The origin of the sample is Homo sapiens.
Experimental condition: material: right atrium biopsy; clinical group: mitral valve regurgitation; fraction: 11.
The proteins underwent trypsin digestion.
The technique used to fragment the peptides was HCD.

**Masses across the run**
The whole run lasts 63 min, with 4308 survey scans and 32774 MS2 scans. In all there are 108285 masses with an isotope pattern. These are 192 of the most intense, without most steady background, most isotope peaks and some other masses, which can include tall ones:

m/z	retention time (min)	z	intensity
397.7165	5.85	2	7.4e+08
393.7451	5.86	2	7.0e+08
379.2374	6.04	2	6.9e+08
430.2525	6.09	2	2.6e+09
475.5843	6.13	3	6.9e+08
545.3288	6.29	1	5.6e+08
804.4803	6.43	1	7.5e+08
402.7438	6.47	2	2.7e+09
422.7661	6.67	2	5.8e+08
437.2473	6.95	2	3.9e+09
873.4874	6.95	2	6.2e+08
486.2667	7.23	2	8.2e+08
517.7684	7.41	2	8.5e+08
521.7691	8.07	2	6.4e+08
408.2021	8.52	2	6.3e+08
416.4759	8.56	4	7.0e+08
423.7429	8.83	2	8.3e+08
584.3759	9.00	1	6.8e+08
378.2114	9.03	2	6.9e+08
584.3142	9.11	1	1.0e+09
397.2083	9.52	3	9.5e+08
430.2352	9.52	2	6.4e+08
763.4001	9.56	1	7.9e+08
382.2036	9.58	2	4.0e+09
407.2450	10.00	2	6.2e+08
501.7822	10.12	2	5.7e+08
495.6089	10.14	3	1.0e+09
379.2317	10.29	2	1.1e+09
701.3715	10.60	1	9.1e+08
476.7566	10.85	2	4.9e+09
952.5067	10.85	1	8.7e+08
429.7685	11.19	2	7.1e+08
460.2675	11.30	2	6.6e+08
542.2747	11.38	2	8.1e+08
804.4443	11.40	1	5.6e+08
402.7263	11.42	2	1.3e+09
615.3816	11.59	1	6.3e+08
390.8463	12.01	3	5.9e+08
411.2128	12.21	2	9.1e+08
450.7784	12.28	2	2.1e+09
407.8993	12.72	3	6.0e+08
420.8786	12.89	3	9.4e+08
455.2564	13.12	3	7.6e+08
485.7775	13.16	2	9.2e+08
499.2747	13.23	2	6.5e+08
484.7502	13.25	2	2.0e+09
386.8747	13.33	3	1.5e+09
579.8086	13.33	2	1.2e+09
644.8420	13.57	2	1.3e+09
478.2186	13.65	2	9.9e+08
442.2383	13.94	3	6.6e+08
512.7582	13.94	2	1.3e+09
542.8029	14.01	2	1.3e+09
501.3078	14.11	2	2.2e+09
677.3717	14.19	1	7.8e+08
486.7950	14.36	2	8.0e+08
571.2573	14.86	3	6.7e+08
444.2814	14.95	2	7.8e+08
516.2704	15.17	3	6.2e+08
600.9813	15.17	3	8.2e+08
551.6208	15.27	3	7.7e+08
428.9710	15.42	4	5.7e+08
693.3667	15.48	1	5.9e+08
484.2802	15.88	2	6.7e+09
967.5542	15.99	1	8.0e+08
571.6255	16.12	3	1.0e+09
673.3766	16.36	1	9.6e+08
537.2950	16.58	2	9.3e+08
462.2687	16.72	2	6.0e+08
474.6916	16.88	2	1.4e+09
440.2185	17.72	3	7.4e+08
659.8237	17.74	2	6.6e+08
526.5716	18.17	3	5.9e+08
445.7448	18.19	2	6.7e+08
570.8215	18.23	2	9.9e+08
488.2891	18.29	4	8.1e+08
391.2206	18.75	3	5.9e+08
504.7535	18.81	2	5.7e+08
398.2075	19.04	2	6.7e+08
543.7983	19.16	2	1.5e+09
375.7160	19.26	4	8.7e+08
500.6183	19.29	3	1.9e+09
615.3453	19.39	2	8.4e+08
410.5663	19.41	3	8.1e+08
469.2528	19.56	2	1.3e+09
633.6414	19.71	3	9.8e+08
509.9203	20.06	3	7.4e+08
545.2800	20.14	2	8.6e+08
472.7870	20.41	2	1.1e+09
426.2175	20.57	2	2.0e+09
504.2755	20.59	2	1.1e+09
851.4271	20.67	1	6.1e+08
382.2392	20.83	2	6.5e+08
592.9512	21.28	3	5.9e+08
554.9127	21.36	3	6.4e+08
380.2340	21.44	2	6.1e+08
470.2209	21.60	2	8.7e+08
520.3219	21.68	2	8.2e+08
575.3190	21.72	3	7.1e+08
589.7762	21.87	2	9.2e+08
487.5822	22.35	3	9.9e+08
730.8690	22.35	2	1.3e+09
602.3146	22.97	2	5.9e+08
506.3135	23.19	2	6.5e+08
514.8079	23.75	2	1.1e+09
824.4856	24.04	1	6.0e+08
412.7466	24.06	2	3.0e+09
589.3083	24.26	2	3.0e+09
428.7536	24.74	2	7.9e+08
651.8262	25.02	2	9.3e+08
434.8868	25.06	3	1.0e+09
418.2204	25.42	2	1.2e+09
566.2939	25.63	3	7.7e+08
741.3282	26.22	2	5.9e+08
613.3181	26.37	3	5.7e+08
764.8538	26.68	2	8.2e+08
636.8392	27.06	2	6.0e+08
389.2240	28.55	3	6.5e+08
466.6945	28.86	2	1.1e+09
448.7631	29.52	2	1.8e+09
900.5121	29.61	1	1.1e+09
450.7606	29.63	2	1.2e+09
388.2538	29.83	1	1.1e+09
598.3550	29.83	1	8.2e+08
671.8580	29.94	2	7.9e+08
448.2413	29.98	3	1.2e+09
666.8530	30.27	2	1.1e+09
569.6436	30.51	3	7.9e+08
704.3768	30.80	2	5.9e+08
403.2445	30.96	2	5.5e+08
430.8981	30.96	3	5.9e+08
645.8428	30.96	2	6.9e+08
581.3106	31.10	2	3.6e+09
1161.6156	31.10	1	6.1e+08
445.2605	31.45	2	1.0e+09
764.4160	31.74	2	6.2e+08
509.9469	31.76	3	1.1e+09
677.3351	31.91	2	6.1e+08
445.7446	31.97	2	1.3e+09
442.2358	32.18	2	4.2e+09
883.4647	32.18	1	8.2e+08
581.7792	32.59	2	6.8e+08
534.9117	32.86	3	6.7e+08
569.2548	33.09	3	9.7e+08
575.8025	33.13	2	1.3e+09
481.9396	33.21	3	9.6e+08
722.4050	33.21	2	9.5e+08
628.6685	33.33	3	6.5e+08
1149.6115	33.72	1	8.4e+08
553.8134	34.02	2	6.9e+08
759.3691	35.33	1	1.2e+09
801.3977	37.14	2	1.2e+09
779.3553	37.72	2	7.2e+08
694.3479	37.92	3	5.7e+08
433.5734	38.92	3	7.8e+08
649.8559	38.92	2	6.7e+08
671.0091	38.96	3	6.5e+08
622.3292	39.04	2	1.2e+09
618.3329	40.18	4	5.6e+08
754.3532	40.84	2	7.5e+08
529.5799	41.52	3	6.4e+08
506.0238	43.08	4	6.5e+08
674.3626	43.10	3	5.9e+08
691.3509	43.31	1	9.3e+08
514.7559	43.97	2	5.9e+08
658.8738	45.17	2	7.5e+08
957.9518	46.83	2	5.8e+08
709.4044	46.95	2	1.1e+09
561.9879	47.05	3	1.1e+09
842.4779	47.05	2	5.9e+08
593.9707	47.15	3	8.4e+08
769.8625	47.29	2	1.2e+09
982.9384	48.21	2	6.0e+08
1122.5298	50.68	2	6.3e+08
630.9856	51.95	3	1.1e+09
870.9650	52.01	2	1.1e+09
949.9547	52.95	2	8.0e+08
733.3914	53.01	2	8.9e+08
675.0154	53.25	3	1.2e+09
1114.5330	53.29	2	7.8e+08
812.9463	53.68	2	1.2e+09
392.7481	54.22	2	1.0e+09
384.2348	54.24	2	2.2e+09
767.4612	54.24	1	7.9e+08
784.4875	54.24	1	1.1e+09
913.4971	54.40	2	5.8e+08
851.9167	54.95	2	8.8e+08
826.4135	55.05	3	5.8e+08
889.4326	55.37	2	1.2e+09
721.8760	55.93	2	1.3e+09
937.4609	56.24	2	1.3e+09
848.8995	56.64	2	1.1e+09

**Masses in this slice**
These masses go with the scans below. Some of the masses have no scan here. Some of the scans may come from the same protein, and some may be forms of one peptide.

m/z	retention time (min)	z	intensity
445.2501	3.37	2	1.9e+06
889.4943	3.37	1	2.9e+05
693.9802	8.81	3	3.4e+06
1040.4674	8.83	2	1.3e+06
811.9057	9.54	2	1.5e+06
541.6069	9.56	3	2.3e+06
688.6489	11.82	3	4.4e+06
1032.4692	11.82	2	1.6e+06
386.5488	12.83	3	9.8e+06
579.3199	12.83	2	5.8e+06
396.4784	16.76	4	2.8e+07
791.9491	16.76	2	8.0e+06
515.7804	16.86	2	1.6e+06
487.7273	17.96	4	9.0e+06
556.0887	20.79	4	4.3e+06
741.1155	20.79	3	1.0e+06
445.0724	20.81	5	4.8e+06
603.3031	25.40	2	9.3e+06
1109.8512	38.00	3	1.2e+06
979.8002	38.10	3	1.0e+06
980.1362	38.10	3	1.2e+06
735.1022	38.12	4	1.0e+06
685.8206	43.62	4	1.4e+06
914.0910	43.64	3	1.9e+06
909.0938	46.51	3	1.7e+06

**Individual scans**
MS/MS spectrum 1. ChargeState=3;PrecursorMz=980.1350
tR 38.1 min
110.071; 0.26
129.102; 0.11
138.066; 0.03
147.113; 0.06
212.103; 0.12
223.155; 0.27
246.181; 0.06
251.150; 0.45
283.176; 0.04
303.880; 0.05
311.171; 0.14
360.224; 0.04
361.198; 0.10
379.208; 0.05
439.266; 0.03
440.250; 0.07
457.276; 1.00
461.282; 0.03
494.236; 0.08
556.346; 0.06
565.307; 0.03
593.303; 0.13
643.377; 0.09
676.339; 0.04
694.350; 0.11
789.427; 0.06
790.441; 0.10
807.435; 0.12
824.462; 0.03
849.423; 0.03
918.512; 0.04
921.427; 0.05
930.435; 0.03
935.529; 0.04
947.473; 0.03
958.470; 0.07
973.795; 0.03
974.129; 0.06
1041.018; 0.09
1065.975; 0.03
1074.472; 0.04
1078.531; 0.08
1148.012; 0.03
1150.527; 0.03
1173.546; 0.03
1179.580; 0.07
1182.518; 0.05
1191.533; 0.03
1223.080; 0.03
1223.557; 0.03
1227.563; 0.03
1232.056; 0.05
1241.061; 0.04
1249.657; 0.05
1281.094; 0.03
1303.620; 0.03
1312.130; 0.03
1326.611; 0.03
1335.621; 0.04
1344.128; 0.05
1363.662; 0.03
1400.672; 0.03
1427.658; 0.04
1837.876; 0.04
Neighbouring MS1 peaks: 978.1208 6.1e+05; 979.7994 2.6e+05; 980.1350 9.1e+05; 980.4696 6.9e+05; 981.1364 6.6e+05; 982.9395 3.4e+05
Marked peaks: 147.113 -> y1 +K | 246.181 -> y2 +V | 360.224 -> y3 +N | 457.276 -> y4 +P | 556.346 -> y5 +V | 643.377 -> y6 +S | 790.441 -> y7 +F | 918.512 -> y8 +Q | 1078.531 -> y9 +C[Carbamidomethyl] | 1179.580 -> y10 +T | 1326.611 -> y11 +M[Oxidation] | 1427.658 -> y12 +T | 1065.975 -> y18 2+ | 1344.128 -> y23 2+ | 1400.672 -> y24 2+ +L | 251.150 -> b2 +HL | 379.208 -> b3 +Q | 494.236 -> b4 +D | 593.303 -> b5 +V | 694.350 -> b6 +T | 807.435 -> b7 +L | 935.529 -> b8 +K | 1249.657 -> b11 +EGQ | 930.435 -> b16 2+ | 1074.472 -> b18 2+ +C[Carbamidomethyl]Q | 1148.012 -> b19 2+ +F | 1191.533 -> b20 2+ +S | 1241.061 -> b21 2+ +V | 129.102 -> y1-H2O | 439.266 -> y4-H2O | 440.250 -> y4-NH3 | 1363.662 -> y12-CH4SO | 1312.130 -> y23-CH4SO 2+ | 1335.621 -> y23-NH3 2+ | 361.198 -> b3-H2O | 676.339 -> b6-H2O | 789.427 -> b7-H2O | 921.427 -> b16-H2O 2+ | 1182.518 -> b20-H2O 2+ | 1232.056 -> b21-H2O 2+ | 223.155 -> a2 | 565.307 -> a5 | 958.470 -> precursor-CH4SO 3+ | 973.795 -> precursor-H2O 3+ | 974.129 -> precursor-NH3 3+ | 212.103 -> internal-PN | 311.171 -> internal-VPN | 110.071 -> imm H
ID: HLQDVTLKEGQTC[Carbamidomethyl]TM[Oxidation]TC[Carbamidomethyl]QFSVPNVK selected as M+1
Estimated confidence: near certain, 99%
Competing matches: nothing close
From: Titin (TTN, Q8WZ42)

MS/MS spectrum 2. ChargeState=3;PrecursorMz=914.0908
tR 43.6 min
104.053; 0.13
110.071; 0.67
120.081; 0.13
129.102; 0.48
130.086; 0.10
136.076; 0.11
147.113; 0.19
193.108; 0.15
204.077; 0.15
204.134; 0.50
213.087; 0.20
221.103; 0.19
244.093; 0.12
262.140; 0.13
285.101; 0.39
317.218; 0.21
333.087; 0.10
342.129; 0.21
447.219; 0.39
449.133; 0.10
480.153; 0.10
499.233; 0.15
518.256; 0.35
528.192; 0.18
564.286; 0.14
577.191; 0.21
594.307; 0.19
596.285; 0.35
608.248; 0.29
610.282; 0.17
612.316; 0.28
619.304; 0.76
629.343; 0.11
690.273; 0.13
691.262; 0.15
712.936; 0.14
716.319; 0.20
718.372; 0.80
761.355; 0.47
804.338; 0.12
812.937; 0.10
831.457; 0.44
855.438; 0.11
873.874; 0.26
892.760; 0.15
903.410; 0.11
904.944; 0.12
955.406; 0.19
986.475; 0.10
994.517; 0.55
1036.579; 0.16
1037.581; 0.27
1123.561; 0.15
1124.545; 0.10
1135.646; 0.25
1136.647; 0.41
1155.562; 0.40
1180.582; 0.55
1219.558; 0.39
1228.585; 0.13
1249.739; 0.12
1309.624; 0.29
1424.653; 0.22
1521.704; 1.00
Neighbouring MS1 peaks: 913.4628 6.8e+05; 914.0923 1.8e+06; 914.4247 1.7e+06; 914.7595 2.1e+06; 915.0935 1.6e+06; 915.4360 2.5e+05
Marked peaks: 147.113 -> y1 +K | 262.140 -> y2 +D | 447.219 -> y4 +GQ | 518.256 -> y5 +A | 619.304 -> y6 +T | 718.372 -> y7 +V | 831.457 -> y8 +I | 994.517 -> y9 +Y | 1123.561 -> y10 +E | 1180.582 -> y11 +G | 1309.624 -> y12 +E | 1424.653 -> y13 +D | 1521.704 -> y14 +P | 761.355 -> y14 2+ | 1228.585 -> y22 2+ | 285.101 -> b2 +HM[Oxidation] | 499.233 -> b4 +LT | 612.316 -> b5 +I | 855.438 -> b7 +KD | 1219.558 -> b10 +C[Carbamidomethyl]GF | 610.282 -> b10 2+ | 716.319 -> b12 2+ +PD | 873.874 -> b15 2+ +EGE | 955.406 -> b16 2+ +Y | 129.102 -> y1-H2O | 130.086 -> y1-NH3 | 221.103 -> b2-CH4SO | 594.307 -> b5-H2O | 1155.562 -> b10-CH4SO | 892.760 -> precursor-CH4SO 3+ | 213.087 -> internal-PD | 244.093 -> internal-QD | 333.087 -> internal-DC[Carbamidomethyl]G | 342.129 -> internal-PDE | 480.153 -> internal-DC[Carbamidomethyl]GF | 528.192 -> internal-PDEGE | 104.053 -> imm M | 110.071 -> imm H | 120.081 -> imm F | 136.076 -> imm Y
ID: HM[Oxidation]LTIKDC[Carbamidomethyl]GFPDEGEYIVTAGQDK
Estimated confidence: near certain, 99%
Competing matches: nothing close
From: Titin (TTN, Q8WZ42)
Probable co-eluting peptide: SDMDQIVNSKNYLIGK/2 at m/z 912.96, with 204.134 -> y2 | 317.218 -> y3 | 449.133 -> b4 | 577.191 -> b5 | 690.273 -> b6 | 1036.579 -> y9 | 1135.646 -> y10

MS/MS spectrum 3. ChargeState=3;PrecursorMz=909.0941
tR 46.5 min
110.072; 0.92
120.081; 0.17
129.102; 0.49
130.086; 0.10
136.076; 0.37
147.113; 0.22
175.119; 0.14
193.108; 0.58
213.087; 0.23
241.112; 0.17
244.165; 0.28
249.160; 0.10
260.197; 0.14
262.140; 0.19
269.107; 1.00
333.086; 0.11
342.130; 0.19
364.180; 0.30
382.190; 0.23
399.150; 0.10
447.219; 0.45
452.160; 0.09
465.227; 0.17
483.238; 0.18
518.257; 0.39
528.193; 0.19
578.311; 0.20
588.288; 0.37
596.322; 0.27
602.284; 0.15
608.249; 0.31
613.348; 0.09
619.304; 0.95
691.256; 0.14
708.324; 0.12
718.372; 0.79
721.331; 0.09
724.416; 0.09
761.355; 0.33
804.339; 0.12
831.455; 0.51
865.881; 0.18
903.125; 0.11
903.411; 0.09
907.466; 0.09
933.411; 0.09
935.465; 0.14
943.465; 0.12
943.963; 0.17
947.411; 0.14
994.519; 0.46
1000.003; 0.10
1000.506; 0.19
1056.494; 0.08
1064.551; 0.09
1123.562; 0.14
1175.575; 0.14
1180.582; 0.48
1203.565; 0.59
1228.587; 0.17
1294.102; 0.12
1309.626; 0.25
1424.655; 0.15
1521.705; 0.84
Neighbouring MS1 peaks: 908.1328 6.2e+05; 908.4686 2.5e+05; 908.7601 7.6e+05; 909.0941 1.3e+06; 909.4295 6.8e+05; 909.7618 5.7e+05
Marked peaks: 147.113 -> y1 +K | 262.140 -> y2 +D | 447.219 -> y4 +GQ | 518.257 -> y5 +A | 619.304 -> y6 +T | 718.372 -> y7 +V | 831.455 -> y8 +I | 994.519 -> y9 +Y | 1123.562 -> y10 +E | 1180.582 -> y11 +G | 1309.626 -> y12 +E | 1424.655 -> y13 +D | 1521.705 -> y14 +P | 761.355 -> y14 2+ | 1228.587 -> y22 2+ | 1294.102 -> y23 2+ +M | 269.107 -> b2 +HM | 382.190 -> b3 +L | 483.238 -> b4 +T | 596.322 -> b5 +I | 724.416 -> b6 +K | 1056.494 -> b9 +DC[Carbamidomethyl]G | 1203.565 -> b10 +F | 602.284 -> b10 2+ | 708.324 -> b12 2+ +PD | 865.881 -> b15 2+ +EGE | 947.411 -> b16 2+ +Y | 129.102 -> y1-H2O | 130.086 -> y1-NH3 | 364.180 -> b3-H2O | 465.227 -> b4-H2O | 578.311 -> b5-H2O | 241.112 -> a2 | 1175.575 -> a10 | 213.087 -> internal-PD | 333.086 -> internal-DC[Carbamidomethyl]G | 342.130 -> internal-PDE | 399.150 -> internal-PDEG | 528.193 -> internal-PDEGE | 691.256 -> internal-PDEGEY | 110.072 -> imm H | 120.081 -> imm F | 136.076 -> imm Y
ID: HMLTIKDC[Carbamidomethyl]GFPDEGEYIVTAGQDK selected as M+1
Estimated confidence: near certain, 99%
Competing matches: nothing close
From: Titin (TTN, Q8WZ42)

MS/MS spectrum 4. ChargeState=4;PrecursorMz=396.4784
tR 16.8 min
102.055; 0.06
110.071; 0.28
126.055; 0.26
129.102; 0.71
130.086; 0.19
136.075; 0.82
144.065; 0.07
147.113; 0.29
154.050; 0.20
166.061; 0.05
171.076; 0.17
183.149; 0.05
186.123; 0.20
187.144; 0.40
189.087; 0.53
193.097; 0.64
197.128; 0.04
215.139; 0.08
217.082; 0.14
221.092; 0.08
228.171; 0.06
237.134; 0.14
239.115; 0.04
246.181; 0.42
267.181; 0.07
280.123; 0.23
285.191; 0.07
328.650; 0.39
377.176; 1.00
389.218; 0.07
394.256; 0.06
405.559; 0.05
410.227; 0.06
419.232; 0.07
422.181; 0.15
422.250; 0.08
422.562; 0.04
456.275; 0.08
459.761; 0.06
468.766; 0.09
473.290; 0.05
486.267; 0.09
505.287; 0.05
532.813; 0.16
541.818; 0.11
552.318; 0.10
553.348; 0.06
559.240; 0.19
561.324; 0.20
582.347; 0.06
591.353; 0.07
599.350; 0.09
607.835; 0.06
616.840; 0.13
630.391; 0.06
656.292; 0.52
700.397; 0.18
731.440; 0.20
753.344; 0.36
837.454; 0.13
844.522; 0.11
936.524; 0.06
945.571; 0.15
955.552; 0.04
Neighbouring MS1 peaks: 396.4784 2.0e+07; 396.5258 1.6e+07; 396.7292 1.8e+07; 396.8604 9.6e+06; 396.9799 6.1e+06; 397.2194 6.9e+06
Marked peaks: 147.113 -> y1 +K | 246.181 -> y2 +V | 630.391 -> y5 +LRD | 731.440 -> y6 +T | 844.522 -> y7 +L | 945.571 -> y8 +T | 473.290 -> y8 2+ | 541.818 -> y9 2+ +H | 591.353 -> y10 2+ +V | 456.275 -> y12 3+ +GK | 217.082 -> b2 +SE | 129.102 -> y1-H2O | 130.086 -> y1-NH3 | 228.171 -> y2-H2O | 532.813 -> y9-H2O 2+ | 582.347 -> y10-H2O 2+ | 189.087 -> a2 | 285.191 -> internal-GKV | 422.250 -> internal-GKVH | 486.267 -> internal-TLRD | 102.055 -> imm E | 110.071 -> imm H
ID: SEGKVHTLTLRDVK
Estimated confidence: near certain, 99%
Competing matches: nothing close
From: Titin (TTN, Q8WZ42)
Probable co-eluting peptide: GYTLPPHC[Carbamidomethyl]SR/3 at m/z 396.53, with 221.092 -> b2 | 422.181 -> y3 | 559.240 -> y4 | 656.292 -> y5 | 753.344 -> y6

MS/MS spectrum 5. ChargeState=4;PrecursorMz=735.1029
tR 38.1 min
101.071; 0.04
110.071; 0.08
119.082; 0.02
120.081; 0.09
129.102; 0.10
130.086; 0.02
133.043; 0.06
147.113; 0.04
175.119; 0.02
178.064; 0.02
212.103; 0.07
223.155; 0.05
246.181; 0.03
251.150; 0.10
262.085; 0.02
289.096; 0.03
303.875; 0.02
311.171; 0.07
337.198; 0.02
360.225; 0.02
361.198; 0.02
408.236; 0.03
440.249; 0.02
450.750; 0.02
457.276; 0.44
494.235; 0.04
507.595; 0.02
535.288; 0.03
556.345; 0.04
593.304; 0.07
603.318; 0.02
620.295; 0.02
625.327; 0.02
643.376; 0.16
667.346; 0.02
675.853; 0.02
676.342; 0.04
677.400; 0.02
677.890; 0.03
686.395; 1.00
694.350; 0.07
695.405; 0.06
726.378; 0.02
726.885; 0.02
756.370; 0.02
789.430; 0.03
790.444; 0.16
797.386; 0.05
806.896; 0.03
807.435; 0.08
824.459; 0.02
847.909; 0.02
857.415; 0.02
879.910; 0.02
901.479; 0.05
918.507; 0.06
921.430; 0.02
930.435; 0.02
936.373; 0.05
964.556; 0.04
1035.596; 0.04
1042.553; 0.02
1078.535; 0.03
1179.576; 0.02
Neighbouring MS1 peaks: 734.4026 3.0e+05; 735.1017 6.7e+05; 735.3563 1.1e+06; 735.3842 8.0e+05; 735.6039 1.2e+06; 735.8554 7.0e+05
Marked peaks: 147.113 -> y1 +K | 246.181 -> y2 +V | 360.225 -> y3 +N | 457.276 -> y4 +P | 556.345 -> y5 +V | 643.376 -> y6 +S | 790.444 -> y7 +F | 918.507 -> y8 +Q | 1078.535 -> y9 +C[Carbamidomethyl] | 1179.576 -> y10 +T | 251.150 -> b2 +HL | 494.235 -> b4 +QD | 593.304 -> b5 +V | 694.350 -> b6 +T | 807.435 -> b7 +L | 625.327 -> b11 2+ | 675.853 -> b12 2+ +T | 879.910 -> b15 2+ +C[Carbamidomethyl]TM[Oxidation] | 930.435 -> b16 2+ +T | 129.102 -> y1-H2O | 130.086 -> y1-NH3 | 440.249 -> y4-NH3 | 901.479 -> y8-NH3 | 450.750 -> y8-H2O 2+ | 361.198 -> b3-H2O | 676.342 -> b6-H2O | 789.430 -> b7-H2O | 667.346 -> b12-NH3 2+ | 797.386 -> b14-H2O 2+ | 921.430 -> b16-H2O 2+ | 223.155 -> a2 | 212.103 -> internal-PN | 262.085 -> internal-TC[Carbamidomethyl] | 289.096 -> internal-C[Carbamidomethyl]Q | 311.171 -> internal-VPN | 101.071 -> imm Q | 110.071 -> imm H | 120.081 -> imm F | 133.043 -> imm C(cam)
ID: HLQDVTLKEGQTC[Carbamidomethyl]TM[Oxidation]TC[Carbamidomethyl]QFSVPNVK
Estimated confidence: near certain, 99%
Competing matches: nothing close
From: Titin (TTN, Q8WZ42)

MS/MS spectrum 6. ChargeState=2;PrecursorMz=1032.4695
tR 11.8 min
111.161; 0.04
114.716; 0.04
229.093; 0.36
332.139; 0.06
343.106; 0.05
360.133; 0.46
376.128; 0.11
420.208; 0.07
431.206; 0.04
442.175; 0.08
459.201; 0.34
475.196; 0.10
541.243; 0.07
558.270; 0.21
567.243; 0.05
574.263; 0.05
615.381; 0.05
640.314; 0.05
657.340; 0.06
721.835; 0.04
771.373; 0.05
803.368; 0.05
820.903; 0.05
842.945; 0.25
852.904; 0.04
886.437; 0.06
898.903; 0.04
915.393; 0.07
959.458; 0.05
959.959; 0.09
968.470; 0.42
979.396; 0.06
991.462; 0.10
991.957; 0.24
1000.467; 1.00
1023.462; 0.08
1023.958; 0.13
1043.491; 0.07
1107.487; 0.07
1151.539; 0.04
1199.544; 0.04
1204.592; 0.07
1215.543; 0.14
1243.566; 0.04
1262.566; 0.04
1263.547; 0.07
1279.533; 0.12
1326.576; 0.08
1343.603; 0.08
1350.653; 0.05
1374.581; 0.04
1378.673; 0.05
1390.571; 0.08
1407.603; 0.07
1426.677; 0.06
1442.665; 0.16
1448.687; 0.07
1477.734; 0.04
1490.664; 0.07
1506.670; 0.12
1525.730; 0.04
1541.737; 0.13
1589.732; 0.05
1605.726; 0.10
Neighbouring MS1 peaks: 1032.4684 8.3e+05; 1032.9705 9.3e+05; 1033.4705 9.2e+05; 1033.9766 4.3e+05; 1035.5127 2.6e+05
Marked peaks: 420.208 -> y4 | 567.243 -> y5 +M[Oxidation] | 979.396 -> y8 +HQM[Oxidation] | 1107.487 -> y9 +K | 1279.533 -> y11 +GD | 1407.603 -> y12 +Q | 1506.670 -> y13 +V | 1605.726 -> y14 +V | 803.368 -> y14 2+ | 852.904 -> y15 2+ +V | 229.093 -> b2 +NN | 360.133 -> b3 +M | 459.201 -> b4 +V | 558.270 -> b5 +V | 657.340 -> b6 +V | 1350.653 -> b12 | 915.393 -> y8-CH4SO | 1043.491 -> y9-CH4SO | 1215.543 -> y11-CH4SO | 1343.603 -> y12-CH4SO | 1390.571 -> y12-NH3 | 1442.665 -> y13-CH4SO | 1541.737 -> y14-CH4SO | 771.373 -> y14-CH4SO 2+ | 820.903 -> y15-CH4SO 2+ | 343.106 -> b3-NH3 | 442.175 -> b4-NH3 | 541.243 -> b5-NH3 | 640.314 -> b6-NH3 | 1204.592 -> b11-H2O | 332.139 -> a3 | 431.206 -> a4 | 1000.467 -> precursor-CH4SO 2+ | 1023.462 -> precursor-H2O 2+ | 1023.958 -> precursor-NH3 2+
ID: NNMVVVQGDKHQM[Oxidation]M[Oxidation]SEGK
Estimated confidence: near certain, 99%
Competing matches: nothing close
From: Titin (TTN, Q8WZ42)

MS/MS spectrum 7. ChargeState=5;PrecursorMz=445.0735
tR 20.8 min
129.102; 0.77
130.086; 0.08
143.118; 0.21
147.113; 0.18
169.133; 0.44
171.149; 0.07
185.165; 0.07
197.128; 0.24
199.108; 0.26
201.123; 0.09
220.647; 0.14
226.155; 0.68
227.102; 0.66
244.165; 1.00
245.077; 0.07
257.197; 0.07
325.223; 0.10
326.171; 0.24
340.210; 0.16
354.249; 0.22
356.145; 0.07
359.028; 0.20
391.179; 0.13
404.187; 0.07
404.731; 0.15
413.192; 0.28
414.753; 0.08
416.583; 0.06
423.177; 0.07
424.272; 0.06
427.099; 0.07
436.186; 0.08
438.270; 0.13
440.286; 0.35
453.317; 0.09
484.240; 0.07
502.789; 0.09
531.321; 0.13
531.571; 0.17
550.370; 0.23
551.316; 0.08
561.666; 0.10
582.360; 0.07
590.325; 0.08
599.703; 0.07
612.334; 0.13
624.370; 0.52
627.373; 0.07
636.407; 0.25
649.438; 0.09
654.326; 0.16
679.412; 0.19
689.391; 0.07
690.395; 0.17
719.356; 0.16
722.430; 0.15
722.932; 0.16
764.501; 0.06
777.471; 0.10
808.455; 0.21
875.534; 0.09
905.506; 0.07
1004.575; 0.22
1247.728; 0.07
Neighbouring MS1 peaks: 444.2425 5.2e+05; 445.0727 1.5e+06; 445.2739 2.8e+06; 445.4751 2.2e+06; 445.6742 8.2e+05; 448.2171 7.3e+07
Marked peaks: 147.113 -> y1 +K | 244.165 -> y2 +P | 440.286 -> y4 +PV | 220.647 -> y4 2+ | 636.407 -> y6 +PV | 764.501 -> y7 +K | 1247.728 -> y11 | 624.370 -> y11 2+ | 416.583 -> y11 3+ | 722.430 -> y13 2+ +PV | 599.703 -> y16 3+ +PKK | 197.128 -> b2 +VP | 326.171 -> b3 +E | 875.534 -> b8 | 438.270 -> b8 2+ | 561.666 -> b15 3+ | 129.102 -> y1-H2O | 130.086 -> y1-NH3 | 226.155 -> y2-H2O | 325.223 -> y3-H2O | 777.471 -> y14-H2O 2+ | 169.133 -> a2 | 354.249 -> internal-PKK | 356.145 -> internal-PEE | 453.317 -> internal-VPKK | 484.240 -> internal-PEEK | 550.370 -> internal-PKKPV | 551.316 -> internal-PEVPK | 612.334 -> internal-PEEKK | 679.412 -> internal-PEVPKK | 722.932 -> y13 2+ isotope
ID: VPEVPKKPVPEEKKPVPVPK
Estimated confidence: near certain, 99%
Competing matches: nothing close
From: Titin (TTN, Q8WZ42)

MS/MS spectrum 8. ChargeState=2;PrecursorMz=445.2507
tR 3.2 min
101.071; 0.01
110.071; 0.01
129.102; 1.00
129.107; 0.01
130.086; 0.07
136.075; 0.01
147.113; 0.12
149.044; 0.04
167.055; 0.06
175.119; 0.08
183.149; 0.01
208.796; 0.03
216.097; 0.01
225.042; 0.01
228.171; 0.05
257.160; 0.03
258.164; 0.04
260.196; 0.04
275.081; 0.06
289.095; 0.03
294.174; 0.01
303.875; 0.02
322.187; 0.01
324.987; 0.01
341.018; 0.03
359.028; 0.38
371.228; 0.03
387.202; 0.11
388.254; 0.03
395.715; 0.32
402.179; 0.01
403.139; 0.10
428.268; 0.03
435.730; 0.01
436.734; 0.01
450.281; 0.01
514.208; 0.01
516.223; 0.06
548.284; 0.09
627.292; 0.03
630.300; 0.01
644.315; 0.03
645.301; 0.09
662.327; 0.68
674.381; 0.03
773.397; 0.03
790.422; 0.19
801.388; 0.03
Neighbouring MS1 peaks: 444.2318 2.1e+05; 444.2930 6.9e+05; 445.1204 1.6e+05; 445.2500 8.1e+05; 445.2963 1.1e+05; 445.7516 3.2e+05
Marked peaks: 147.113 -> y1 +K | 260.196 -> y2 +L | 388.254 -> y3 +Q | 548.284 -> y4 +C[Carbamidomethyl] | 662.327 -> y5 +N | 790.422 -> y6 +K | 395.715 -> y6 2+ | 228.171 -> b2 +VK | 630.300 -> b5 +NC[Carbamidomethyl]Q | 129.102 -> y1-H2O | 130.086 -> y1-NH3 | 371.228 -> y3-NH3 | 645.301 -> y5-NH3 | 773.397 -> y6-NH3 | 387.202 -> y6-NH3 2+ | 436.734 -> precursor-NH3 2+ | 275.081 -> internal-NC[Carbamidomethyl] | 289.095 -> internal-C[Carbamidomethyl]Q | 402.179 -> internal-C[Carbamidomethyl]QL | 403.139 -> internal-NC[Carbamidomethyl]Q | 516.223 -> internal-NC[Carbamidomethyl]QL | 101.071 -> imm Q
ID: VKNC[Carbamidomethyl]QLK
Estimated confidence: near certain, 99%
Competing matches: nothing close
From: Titin (TTN, Q8WZ42)

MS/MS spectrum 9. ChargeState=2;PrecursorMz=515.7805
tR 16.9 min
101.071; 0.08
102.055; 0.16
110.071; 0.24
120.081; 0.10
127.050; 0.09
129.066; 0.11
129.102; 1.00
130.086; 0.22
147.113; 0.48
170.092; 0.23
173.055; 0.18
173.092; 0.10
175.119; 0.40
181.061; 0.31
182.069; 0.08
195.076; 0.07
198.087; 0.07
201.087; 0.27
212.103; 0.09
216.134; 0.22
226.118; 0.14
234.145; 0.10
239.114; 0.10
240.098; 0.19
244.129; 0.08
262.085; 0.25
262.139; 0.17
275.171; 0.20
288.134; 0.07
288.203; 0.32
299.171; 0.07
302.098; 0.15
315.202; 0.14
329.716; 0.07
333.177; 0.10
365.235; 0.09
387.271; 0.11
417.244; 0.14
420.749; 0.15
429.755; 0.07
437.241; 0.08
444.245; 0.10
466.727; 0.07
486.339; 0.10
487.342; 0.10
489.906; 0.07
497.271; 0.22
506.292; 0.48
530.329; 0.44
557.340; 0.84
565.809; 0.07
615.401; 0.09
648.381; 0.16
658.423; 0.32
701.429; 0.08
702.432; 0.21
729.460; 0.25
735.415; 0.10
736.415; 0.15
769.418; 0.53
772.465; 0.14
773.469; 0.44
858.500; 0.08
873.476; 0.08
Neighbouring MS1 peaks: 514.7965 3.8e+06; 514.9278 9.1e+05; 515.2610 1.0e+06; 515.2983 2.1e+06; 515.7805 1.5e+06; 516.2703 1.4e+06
Marked peaks: 175.119 -> y1 +R | 288.203 -> y2 +I | 417.244 -> y3 +E | 530.329 -> y4 +L | 658.423 -> y5 +K | 329.716 -> y5 2+ | 729.460 -> y6 +A | 365.235 -> y6 2+ | 858.500 -> y7 +E | 429.755 -> y7 2+ | 173.055 -> b2 +GD | 302.098 -> b3 +E | 420.749 -> y7-H2O 2+ | 102.055 -> imm E
ID: GDEAKLEIR
Estimated confidence: near certain, 99%
Competing matches: nothing close
From: Titin (TTN, Q8WZ42)

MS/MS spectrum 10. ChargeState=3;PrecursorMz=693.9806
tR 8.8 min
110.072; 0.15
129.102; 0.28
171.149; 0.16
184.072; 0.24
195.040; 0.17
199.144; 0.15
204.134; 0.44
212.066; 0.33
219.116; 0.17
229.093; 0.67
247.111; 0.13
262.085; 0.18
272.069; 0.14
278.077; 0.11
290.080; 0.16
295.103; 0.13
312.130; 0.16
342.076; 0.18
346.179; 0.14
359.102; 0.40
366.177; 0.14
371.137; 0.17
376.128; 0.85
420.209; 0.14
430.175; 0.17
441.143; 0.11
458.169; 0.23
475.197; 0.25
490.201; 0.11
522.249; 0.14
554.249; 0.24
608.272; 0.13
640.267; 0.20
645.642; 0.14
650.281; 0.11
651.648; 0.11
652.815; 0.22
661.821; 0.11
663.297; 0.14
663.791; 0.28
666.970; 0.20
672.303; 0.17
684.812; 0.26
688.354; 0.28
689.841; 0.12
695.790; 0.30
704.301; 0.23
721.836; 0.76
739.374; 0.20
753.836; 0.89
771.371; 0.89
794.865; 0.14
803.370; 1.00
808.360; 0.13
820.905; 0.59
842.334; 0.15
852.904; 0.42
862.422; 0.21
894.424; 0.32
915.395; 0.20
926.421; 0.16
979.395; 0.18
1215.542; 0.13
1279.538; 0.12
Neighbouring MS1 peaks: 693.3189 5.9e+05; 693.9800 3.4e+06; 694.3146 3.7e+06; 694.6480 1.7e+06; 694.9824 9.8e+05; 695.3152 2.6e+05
Compared with scan 6, this peptide measures about 16.00 Da heavier. Shared peaks include that scan's b2, y4, y8, y11, y14 2+ and y15 2+. Moved by the same mass: that scan's b3 to 376.128, b4 to 475.197.
Marked peaks: 204.134 -> y2 +GK | 420.209 -> y4 +SE | 842.334 -> y7 +QMM[Dioxidation] | 979.395 -> y8 +H | 490.201 -> y8 2+ | 554.249 -> y9 2+ +K | 1279.538 -> y11 +GD | 640.267 -> y11 2+ | 704.301 -> y12 2+ +Q | 753.836 -> y13 2+ +V | 803.370 -> y14 2+ +V | 852.904 -> y15 2+ +V | 926.421 -> y16 2+ +M[Oxidation] | 229.093 -> b2 +NN | 376.128 -> b3 +M[Oxidation] | 475.197 -> b4 +V | 129.102 -> y1-H2O | 695.790 -> y12-NH3 2+ | 894.424 -> y16-CH4SO 2+ | 212.066 -> b2-NH3 | 312.130 -> b3-CH4SO | 359.102 -> b3-NH3 | 458.169 -> b4-NH3 | 171.149 -> internal-VV-CO | 199.144 -> internal-VV | 219.116 -> internal-M[Oxidation]V-CO | 247.111 -> internal-M[Oxidation]V | 262.085 -> internal-NM[Oxidation] | 346.179 -> internal-M[Oxidation]VV | 110.072 -> imm H
ID: NNM[Oxidation]VVVQGDKHQMM[Dioxidation]SEGK
Estimated confidence: toss-up, 50%
Competing matches: NNM[Oxidation]VVVQGDKHQM[Dioxidation]MSEGK [toss-up, 40%]
The doubt is over which residue is modified.
From: Titin (TTN, Q8WZ42)

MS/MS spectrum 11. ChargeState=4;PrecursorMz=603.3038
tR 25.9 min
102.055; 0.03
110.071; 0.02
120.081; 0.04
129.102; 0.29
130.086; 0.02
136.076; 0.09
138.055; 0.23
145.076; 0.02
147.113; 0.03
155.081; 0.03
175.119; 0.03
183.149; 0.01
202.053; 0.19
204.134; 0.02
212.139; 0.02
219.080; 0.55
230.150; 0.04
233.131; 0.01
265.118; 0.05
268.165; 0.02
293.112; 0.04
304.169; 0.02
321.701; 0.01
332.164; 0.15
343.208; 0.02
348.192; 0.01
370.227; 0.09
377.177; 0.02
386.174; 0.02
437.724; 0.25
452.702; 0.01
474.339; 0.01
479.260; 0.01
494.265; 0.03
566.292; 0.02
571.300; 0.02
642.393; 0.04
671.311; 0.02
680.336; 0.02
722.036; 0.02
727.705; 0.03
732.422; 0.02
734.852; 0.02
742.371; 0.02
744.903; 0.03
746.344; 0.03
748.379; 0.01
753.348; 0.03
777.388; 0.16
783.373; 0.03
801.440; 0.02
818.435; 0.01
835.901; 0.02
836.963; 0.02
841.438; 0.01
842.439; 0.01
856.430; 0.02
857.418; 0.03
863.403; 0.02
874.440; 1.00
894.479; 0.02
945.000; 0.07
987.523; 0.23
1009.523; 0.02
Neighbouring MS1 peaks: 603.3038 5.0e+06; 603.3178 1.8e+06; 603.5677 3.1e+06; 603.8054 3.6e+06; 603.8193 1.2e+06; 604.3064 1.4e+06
Marked peaks: 147.113 -> y1 +K | 818.435 -> y8 | 742.371 -> b6 | 841.438 -> b7 +V | 746.344 -> b12 2+ | 129.102 -> y1-H2O | 130.086 -> y1-NH3 | 102.055 -> imm E | 120.081 -> imm F | 842.439 -> b7 isotope
ID: VKEQQEVVFN[Deamidated]C[Carbamidomethyl]EVNTEGAKAK selected as M+2
Estimated confidence: toss-up, 40%
Competing matches: VKEQQEVVFNC[Carbamidomethyl]EVNTEGAKAK selected as M+3 [long shot, 15%]; something else [toss-up, 45%]
Either deamidation, or the instrument picked a heavier isotope.
From: Titin (TTN, Q8WZ42), if the peptide is right

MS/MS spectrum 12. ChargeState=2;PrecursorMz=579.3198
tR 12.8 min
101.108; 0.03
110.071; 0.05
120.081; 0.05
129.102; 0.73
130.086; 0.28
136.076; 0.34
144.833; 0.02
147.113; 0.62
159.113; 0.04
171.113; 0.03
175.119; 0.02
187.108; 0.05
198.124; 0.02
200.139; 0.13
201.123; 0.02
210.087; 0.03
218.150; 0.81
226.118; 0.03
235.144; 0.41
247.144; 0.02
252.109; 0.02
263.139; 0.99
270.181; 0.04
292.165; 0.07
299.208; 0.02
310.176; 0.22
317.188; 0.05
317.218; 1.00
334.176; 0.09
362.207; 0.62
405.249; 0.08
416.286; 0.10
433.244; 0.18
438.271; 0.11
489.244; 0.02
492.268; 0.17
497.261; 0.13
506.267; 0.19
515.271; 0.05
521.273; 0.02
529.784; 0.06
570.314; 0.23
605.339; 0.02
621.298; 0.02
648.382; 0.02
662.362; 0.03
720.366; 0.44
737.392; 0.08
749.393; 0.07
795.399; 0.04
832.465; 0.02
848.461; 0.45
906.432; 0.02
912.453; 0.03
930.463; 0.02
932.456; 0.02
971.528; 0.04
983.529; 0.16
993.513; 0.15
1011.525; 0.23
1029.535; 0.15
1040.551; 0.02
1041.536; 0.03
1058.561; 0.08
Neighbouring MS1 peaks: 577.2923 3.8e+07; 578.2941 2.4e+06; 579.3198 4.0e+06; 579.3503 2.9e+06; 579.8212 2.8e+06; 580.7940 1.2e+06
Marked peaks: 147.113 -> y1 +K | 310.176 -> y2 +Y | 438.271 -> y3 +K | 971.528 -> y7 | 1058.561 -> y8 +S | 529.784 -> y8 2+ | 187.108 -> b2 +VS | 506.267 -> b4 +YR | 605.339 -> b5 +V | 720.366 -> b6 +D | 848.461 -> b7 +K | 1011.525 -> b8 +Y | 129.102 -> y1-H2O | 130.086 -> y1-NH3 | 292.165 -> y2-H2O | 1040.551 -> y8-H2O | 1041.536 -> y8-NH3 | 521.273 -> y8-NH3 2+ | 489.244 -> b4-NH3 | 993.513 -> b8-H2O | 497.261 -> b8-H2O 2+ | 159.113 -> a2 | 983.529 -> a8 | 570.314 -> precursor-H2O 2+ | 101.108 -> imm K | 136.076 -> imm Y
ID: VSYRVDKYK
Estimated confidence: near certain, 99%
Competing matches: nothing close
From: Titin (TTN, Q8WZ42)

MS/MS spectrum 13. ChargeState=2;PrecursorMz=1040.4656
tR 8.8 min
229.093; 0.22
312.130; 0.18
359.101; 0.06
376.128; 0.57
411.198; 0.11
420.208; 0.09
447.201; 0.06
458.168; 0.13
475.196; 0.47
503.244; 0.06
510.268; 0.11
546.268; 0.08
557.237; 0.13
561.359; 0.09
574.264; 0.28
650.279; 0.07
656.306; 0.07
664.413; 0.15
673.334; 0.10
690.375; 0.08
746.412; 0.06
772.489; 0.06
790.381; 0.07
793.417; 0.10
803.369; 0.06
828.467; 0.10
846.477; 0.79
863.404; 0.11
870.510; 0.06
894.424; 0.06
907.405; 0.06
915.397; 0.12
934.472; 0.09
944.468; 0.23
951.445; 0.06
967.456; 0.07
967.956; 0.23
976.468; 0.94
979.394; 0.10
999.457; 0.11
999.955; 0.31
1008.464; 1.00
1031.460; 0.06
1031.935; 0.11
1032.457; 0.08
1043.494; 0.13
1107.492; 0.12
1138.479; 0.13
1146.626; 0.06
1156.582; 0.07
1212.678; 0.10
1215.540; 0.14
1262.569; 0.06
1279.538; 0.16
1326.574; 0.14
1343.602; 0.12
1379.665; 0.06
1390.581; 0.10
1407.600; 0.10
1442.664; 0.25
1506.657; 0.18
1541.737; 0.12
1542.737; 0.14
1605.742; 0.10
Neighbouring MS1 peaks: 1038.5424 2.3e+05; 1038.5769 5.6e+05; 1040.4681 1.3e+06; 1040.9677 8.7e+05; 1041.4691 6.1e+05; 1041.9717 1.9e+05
Marked peaks: 420.208 -> y4 | 979.394 -> y8 | 1107.492 -> y9 +K | 1279.538 -> y11 +GD | 1407.600 -> y12 +Q | 1506.657 -> y13 +V | 1605.742 -> y14 +V | 803.369 -> y14 2+ | 229.093 -> b2 +NN | 376.128 -> b3 +M[Oxidation] | 475.196 -> b4 +V | 574.264 -> b5 +V | 673.334 -> b6 +V | 1390.581 -> y12-NH3 | 312.130 -> b3-CH4SO | 359.101 -> b3-NH3 | 411.198 -> b4-CH4SO | 458.168 -> b4-NH3 | 510.268 -> b5-CH4SO | 557.237 -> b5-NH3 | 656.306 -> b6-NH3 | 447.201 -> a4 | 546.268 -> a5 | 1008.464 -> precursor-CH4SO 2+ | 1031.460 -> precursor-H2O 2+
ID: NNM[Oxidation]VVVQGDKHQM[Dioxidation]MSEGK
Estimated confidence: toss-up, 50%
Competing matches: NNM[Oxidation]VVVQGDKHQMM[Dioxidation]SEGK [toss-up, 40%]
The doubt is over which residue is modified.
From: Titin (TTN, Q8WZ42)

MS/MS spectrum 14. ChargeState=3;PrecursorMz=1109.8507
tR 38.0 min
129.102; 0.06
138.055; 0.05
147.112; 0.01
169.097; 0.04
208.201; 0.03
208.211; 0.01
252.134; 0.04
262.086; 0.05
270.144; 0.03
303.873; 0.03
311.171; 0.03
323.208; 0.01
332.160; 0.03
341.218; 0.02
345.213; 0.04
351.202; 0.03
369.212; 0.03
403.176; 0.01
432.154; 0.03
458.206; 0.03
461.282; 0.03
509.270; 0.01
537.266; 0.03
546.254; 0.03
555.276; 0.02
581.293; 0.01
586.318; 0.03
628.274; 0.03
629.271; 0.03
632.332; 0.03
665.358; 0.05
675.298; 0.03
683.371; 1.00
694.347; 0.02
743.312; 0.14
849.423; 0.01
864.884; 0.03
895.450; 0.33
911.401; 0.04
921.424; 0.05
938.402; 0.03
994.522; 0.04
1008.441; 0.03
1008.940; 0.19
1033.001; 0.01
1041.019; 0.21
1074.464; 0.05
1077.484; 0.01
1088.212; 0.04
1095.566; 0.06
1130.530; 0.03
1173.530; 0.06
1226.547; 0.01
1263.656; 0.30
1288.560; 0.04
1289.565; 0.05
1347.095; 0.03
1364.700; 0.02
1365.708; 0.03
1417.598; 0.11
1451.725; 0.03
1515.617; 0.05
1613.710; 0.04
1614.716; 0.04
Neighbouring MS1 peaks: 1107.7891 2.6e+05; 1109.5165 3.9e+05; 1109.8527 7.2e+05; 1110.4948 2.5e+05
Marked peaks: 147.112 -> y1 +K | 586.318 -> y5 | 683.371 -> y6 +P | 895.450 -> y8 +PD | 994.522 -> y9 +V | 1095.566 -> y10 +T | 1263.656 -> y12 +PA | 632.332 -> y12 2+ | 1364.700 -> y13 +T | 1451.725 -> y14 +S | 403.176 -> b3 +NKC[Carbamidomethyl] | 743.312 -> b7 | 911.401 -> b9 +PA | 1074.464 -> b10 +Y | 1173.530 -> b11 +V | 1288.560 -> b12 +D | 1417.598 -> b13 +E | 1613.710 -> b15 +PV | 129.102 -> y1-H2O | 665.358 -> y6-H2O | 169.097 -> internal-PA | 252.134 -> internal-TPA-H2O | 262.086 -> internal-NM[Oxidation] | 270.144 -> internal-TPA | 311.171 -> internal-PVN | 332.160 -> internal-PAY | 369.212 -> internal-PATV | 458.206 -> internal-PVNM[Oxidation] | 537.266 -> internal-PPENV | 546.254 -> internal-PAYVD | 581.293 -> internal-PATVPD | 675.298 -> internal-PAYVDE | 1289.565 -> b12 isotope | 1365.708 -> y13 isotope | 1614.716 -> b15 isotope
ID: NKC[Carbamidomethyl]GPGEPAYVDEPVNM[Oxidation]STPATVPDPPENVK selected as M+2
Estimated confidence: likely, 65%
Competing matches: NKC[Carbamidomethyl]GPGEPAYVDEPVN[Deamidated]M[Oxidation]STPATVPDPPENVK selected as M+1 [long shot, 30%]
Either deamidation, or the instrument picked a heavier isotope.
From: Titin (TTN, Q8WZ42)

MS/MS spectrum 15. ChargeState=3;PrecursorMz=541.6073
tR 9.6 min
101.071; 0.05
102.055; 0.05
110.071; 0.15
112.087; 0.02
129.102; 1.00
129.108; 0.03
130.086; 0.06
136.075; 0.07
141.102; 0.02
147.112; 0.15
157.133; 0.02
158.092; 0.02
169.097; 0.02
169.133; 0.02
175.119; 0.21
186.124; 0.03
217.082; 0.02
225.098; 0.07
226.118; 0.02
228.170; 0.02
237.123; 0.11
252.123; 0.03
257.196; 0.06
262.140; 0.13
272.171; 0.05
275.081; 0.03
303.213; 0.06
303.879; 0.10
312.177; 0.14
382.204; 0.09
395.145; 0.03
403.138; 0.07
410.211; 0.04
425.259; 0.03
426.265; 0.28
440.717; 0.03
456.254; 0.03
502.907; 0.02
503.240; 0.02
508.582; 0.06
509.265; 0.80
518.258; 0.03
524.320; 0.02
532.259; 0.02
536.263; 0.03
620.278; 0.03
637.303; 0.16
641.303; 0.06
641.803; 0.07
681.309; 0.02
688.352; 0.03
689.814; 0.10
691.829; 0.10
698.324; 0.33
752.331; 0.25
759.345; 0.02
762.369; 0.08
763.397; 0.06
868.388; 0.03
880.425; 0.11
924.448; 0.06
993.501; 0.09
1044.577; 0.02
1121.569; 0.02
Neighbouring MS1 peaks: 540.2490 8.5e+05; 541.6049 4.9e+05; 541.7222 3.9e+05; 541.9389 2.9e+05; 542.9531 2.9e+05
Compared with scan 8, this peptide measures about 733.31 Da heavier. The peaks in common include scan 8's b2. Shifted by that mass, divided by the ion's charge: scan 8's y1 to 880.425 (y7 here), y2 to 993.501 (y8 here), y3 to 1121.569 (y9 here), y6 2+ to 762.369 (y12 2+ here).
Marked peaks: 175.119 -> y1 +R | 637.303 -> y5 | 752.331 -> y6 +D | 880.425 -> y7 +K | 440.717 -> y7 2+ | 993.501 -> y8 +L | 1121.569 -> y9 +Q | 641.303 -> y10 2+ +C[Carbamidomethyl] | 698.324 -> y11 2+ +N | 762.369 -> y12 2+ +K | 508.582 -> y12 3+ | 228.170 -> b2 +VK | 158.092 -> y1-NH3 | 620.278 -> y5-NH3 | 689.814 -> y11-NH3 2+ | 403.138 -> internal-NC[Carbamidomethyl]Q | 101.071 -> imm Q | 112.087 -> imm R-NH3 | 136.075 -> imm Y | 641.803 -> y10 2+ isotope
ID: VKNC[Carbamidomethyl]QLKDQGNYR
Estimated confidence: near certain, 99%
Competing matches: nothing close
From: Titin (TTN, Q8WZ42)

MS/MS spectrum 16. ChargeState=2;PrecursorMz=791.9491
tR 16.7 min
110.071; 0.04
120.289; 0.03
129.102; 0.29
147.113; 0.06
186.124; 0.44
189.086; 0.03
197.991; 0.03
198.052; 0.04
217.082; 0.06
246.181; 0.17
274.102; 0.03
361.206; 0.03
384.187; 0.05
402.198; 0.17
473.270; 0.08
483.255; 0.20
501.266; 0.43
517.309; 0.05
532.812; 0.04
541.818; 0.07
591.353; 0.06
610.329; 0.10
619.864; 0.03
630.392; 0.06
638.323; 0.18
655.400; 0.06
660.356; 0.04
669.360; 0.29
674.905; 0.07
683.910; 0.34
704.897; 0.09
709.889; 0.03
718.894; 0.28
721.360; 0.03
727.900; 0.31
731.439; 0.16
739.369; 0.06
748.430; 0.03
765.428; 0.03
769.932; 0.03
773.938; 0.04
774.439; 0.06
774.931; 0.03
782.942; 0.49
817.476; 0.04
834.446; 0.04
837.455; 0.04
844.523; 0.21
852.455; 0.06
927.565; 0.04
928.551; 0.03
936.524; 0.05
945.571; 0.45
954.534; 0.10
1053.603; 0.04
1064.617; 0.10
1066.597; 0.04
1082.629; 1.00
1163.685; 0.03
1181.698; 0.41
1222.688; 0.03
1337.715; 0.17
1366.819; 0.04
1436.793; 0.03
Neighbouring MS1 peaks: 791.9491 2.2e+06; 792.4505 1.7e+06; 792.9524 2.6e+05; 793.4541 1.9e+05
The same neutral mass as scan 4, in a different charge state and at about the same time. The peaks in common include that scan's y1, y2, y5, y6, y7, y8, y9 2+ and y10 2+.
Marked peaks: 147.113 -> y1 +K | 246.181 -> y2 +V | 361.206 -> y3 +D | 517.309 -> y4 +R | 630.392 -> y5 +L | 731.439 -> y6 +T | 844.523 -> y7 +L | 945.571 -> y8 +T | 1082.629 -> y9 +H | 541.818 -> y9 2+ | 1181.698 -> y10 +V | 591.353 -> y10 2+ | 655.400 -> y11 2+ +K | 1366.819 -> y12 +G | 683.910 -> y12 2+ | 748.430 -> y13 2+ +E | 217.082 -> b2 +SE | 274.102 -> b3 +G | 402.198 -> b4 +K | 501.266 -> b5 +V | 638.323 -> b6 +H | 739.369 -> b7 +T | 852.455 -> b8 +L | 1066.597 -> b10 +TL | 1222.688 -> b11 +R | 1337.715 -> b12 +D | 669.360 -> b12 2+ | 1436.793 -> b13 +V | 718.894 -> b13 2+ | 129.102 -> y1-H2O | 927.565 -> y8-H2O | 928.551 -> y8-NH3 | 1064.617 -> y9-H2O | 532.812 -> y9-H2O 2+ | 1163.685 -> y10-H2O | 674.905 -> y12-H2O 2+ | 384.187 -> b4-H2O | 483.255 -> b5-H2O | 721.360 -> b7-H2O | 834.446 -> b8-H2O | 660.356 -> b12-H2O 2+ | 709.889 -> b13-H2O 2+ | 189.086 -> a2 | 473.270 -> a5 | 610.329 -> a6 | 782.942 -> precursor-H2O 2+ | 186.124 -> internal-GK | 110.071 -> imm H
ID: SEGKVHTLTLRDVK
Estimated confidence: near certain, 99%
Competing matches: nothing close
From: Titin (TTN, Q8WZ42)

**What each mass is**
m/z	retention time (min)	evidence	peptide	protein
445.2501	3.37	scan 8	VKNC[Carbamidomethyl]QLK	TTN
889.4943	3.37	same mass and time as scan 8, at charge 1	VKNC[Carbamidomethyl]QLK	TTN
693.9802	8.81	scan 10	NNM[Oxidation]VVVQGDKHQMM[Dioxidation]SEGK (site uncertain)	TTN
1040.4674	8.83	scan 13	NNM[Oxidation]VVVQGDKHQM[Dioxidation]MSEGK (site uncertain)	TTN
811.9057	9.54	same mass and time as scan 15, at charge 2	VKNC[Carbamidomethyl]QLKDQGNYR	TTN
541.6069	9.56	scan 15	VKNC[Carbamidomethyl]QLKDQGNYR	TTN
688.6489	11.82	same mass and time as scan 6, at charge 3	NNMVVVQGDKHQM[Oxidation]M[Oxidation]SEGK	TTN
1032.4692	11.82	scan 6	NNMVVVQGDKHQM[Oxidation]M[Oxidation]SEGK	TTN
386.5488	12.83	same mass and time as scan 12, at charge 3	VSYRVDKYK	TTN
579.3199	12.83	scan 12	VSYRVDKYK	TTN
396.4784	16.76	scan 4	SEGKVHTLTLRDVK	TTN
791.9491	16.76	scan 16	SEGKVHTLTLRDVK	TTN
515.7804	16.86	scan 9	GDEAKLEIR	TTN
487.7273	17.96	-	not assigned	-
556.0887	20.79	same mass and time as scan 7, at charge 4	VPEVPKKPVPEEKKPVPVPK	TTN
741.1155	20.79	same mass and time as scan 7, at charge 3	VPEVPKKPVPEEKKPVPVPK	TTN
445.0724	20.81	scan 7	VPEVPKKPVPEEKKPVPVPK	TTN
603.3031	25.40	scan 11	VKEQQEVVFN[Deamidated]C[Carbamidomethyl]EVNTEGAKAK selected as M+2 (only a guess)	TTN, if the peptide is right
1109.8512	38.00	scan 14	NKC[Carbamidomethyl]GPGEPAYVDEPVNM[Oxidation]STPATVPDPPENVK selected as M+2 (uncertain)	TTN
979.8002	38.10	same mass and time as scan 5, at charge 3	HLQDVTLKEGQTC[Carbamidomethyl]TM[Oxidation]TC[Carbamidomethyl]QFSVPNVK	TTN
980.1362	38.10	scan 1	HLQDVTLKEGQTC[Carbamidomethyl]TM[Oxidation]TC[Carbamidomethyl]QFSVPNVK selected as M+1	TTN
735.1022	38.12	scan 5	HLQDVTLKEGQTC[Carbamidomethyl]TM[Oxidation]TC[Carbamidomethyl]QFSVPNVK	TTN
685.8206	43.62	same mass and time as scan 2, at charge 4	HM[Oxidation]LTIKDC[Carbamidomethyl]GFPDEGEYIVTAGQDK	TTN
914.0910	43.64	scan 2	HM[Oxidation]LTIKDC[Carbamidomethyl]GFPDEGEYIVTAGQDK	TTN
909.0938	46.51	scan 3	HMLTIKDC[Carbamidomethyl]GFPDEGEYIVTAGQDK selected as M+1	TTN

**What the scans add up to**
- Scans 1, 2, 3, 4, 5, 6, 7, 8, 9, 10, 12, 13, 14, 15 and 16: 10 peptides of Titin (TTN, Q8WZ42). These scans cover residues 9434-9442, 9643-9655, 9677-9701, 10243-10262, 13172-13185, 13706-13738, 13874-13891 and 14492-14522 of its 34350 residues. Scan 11 may belong here too.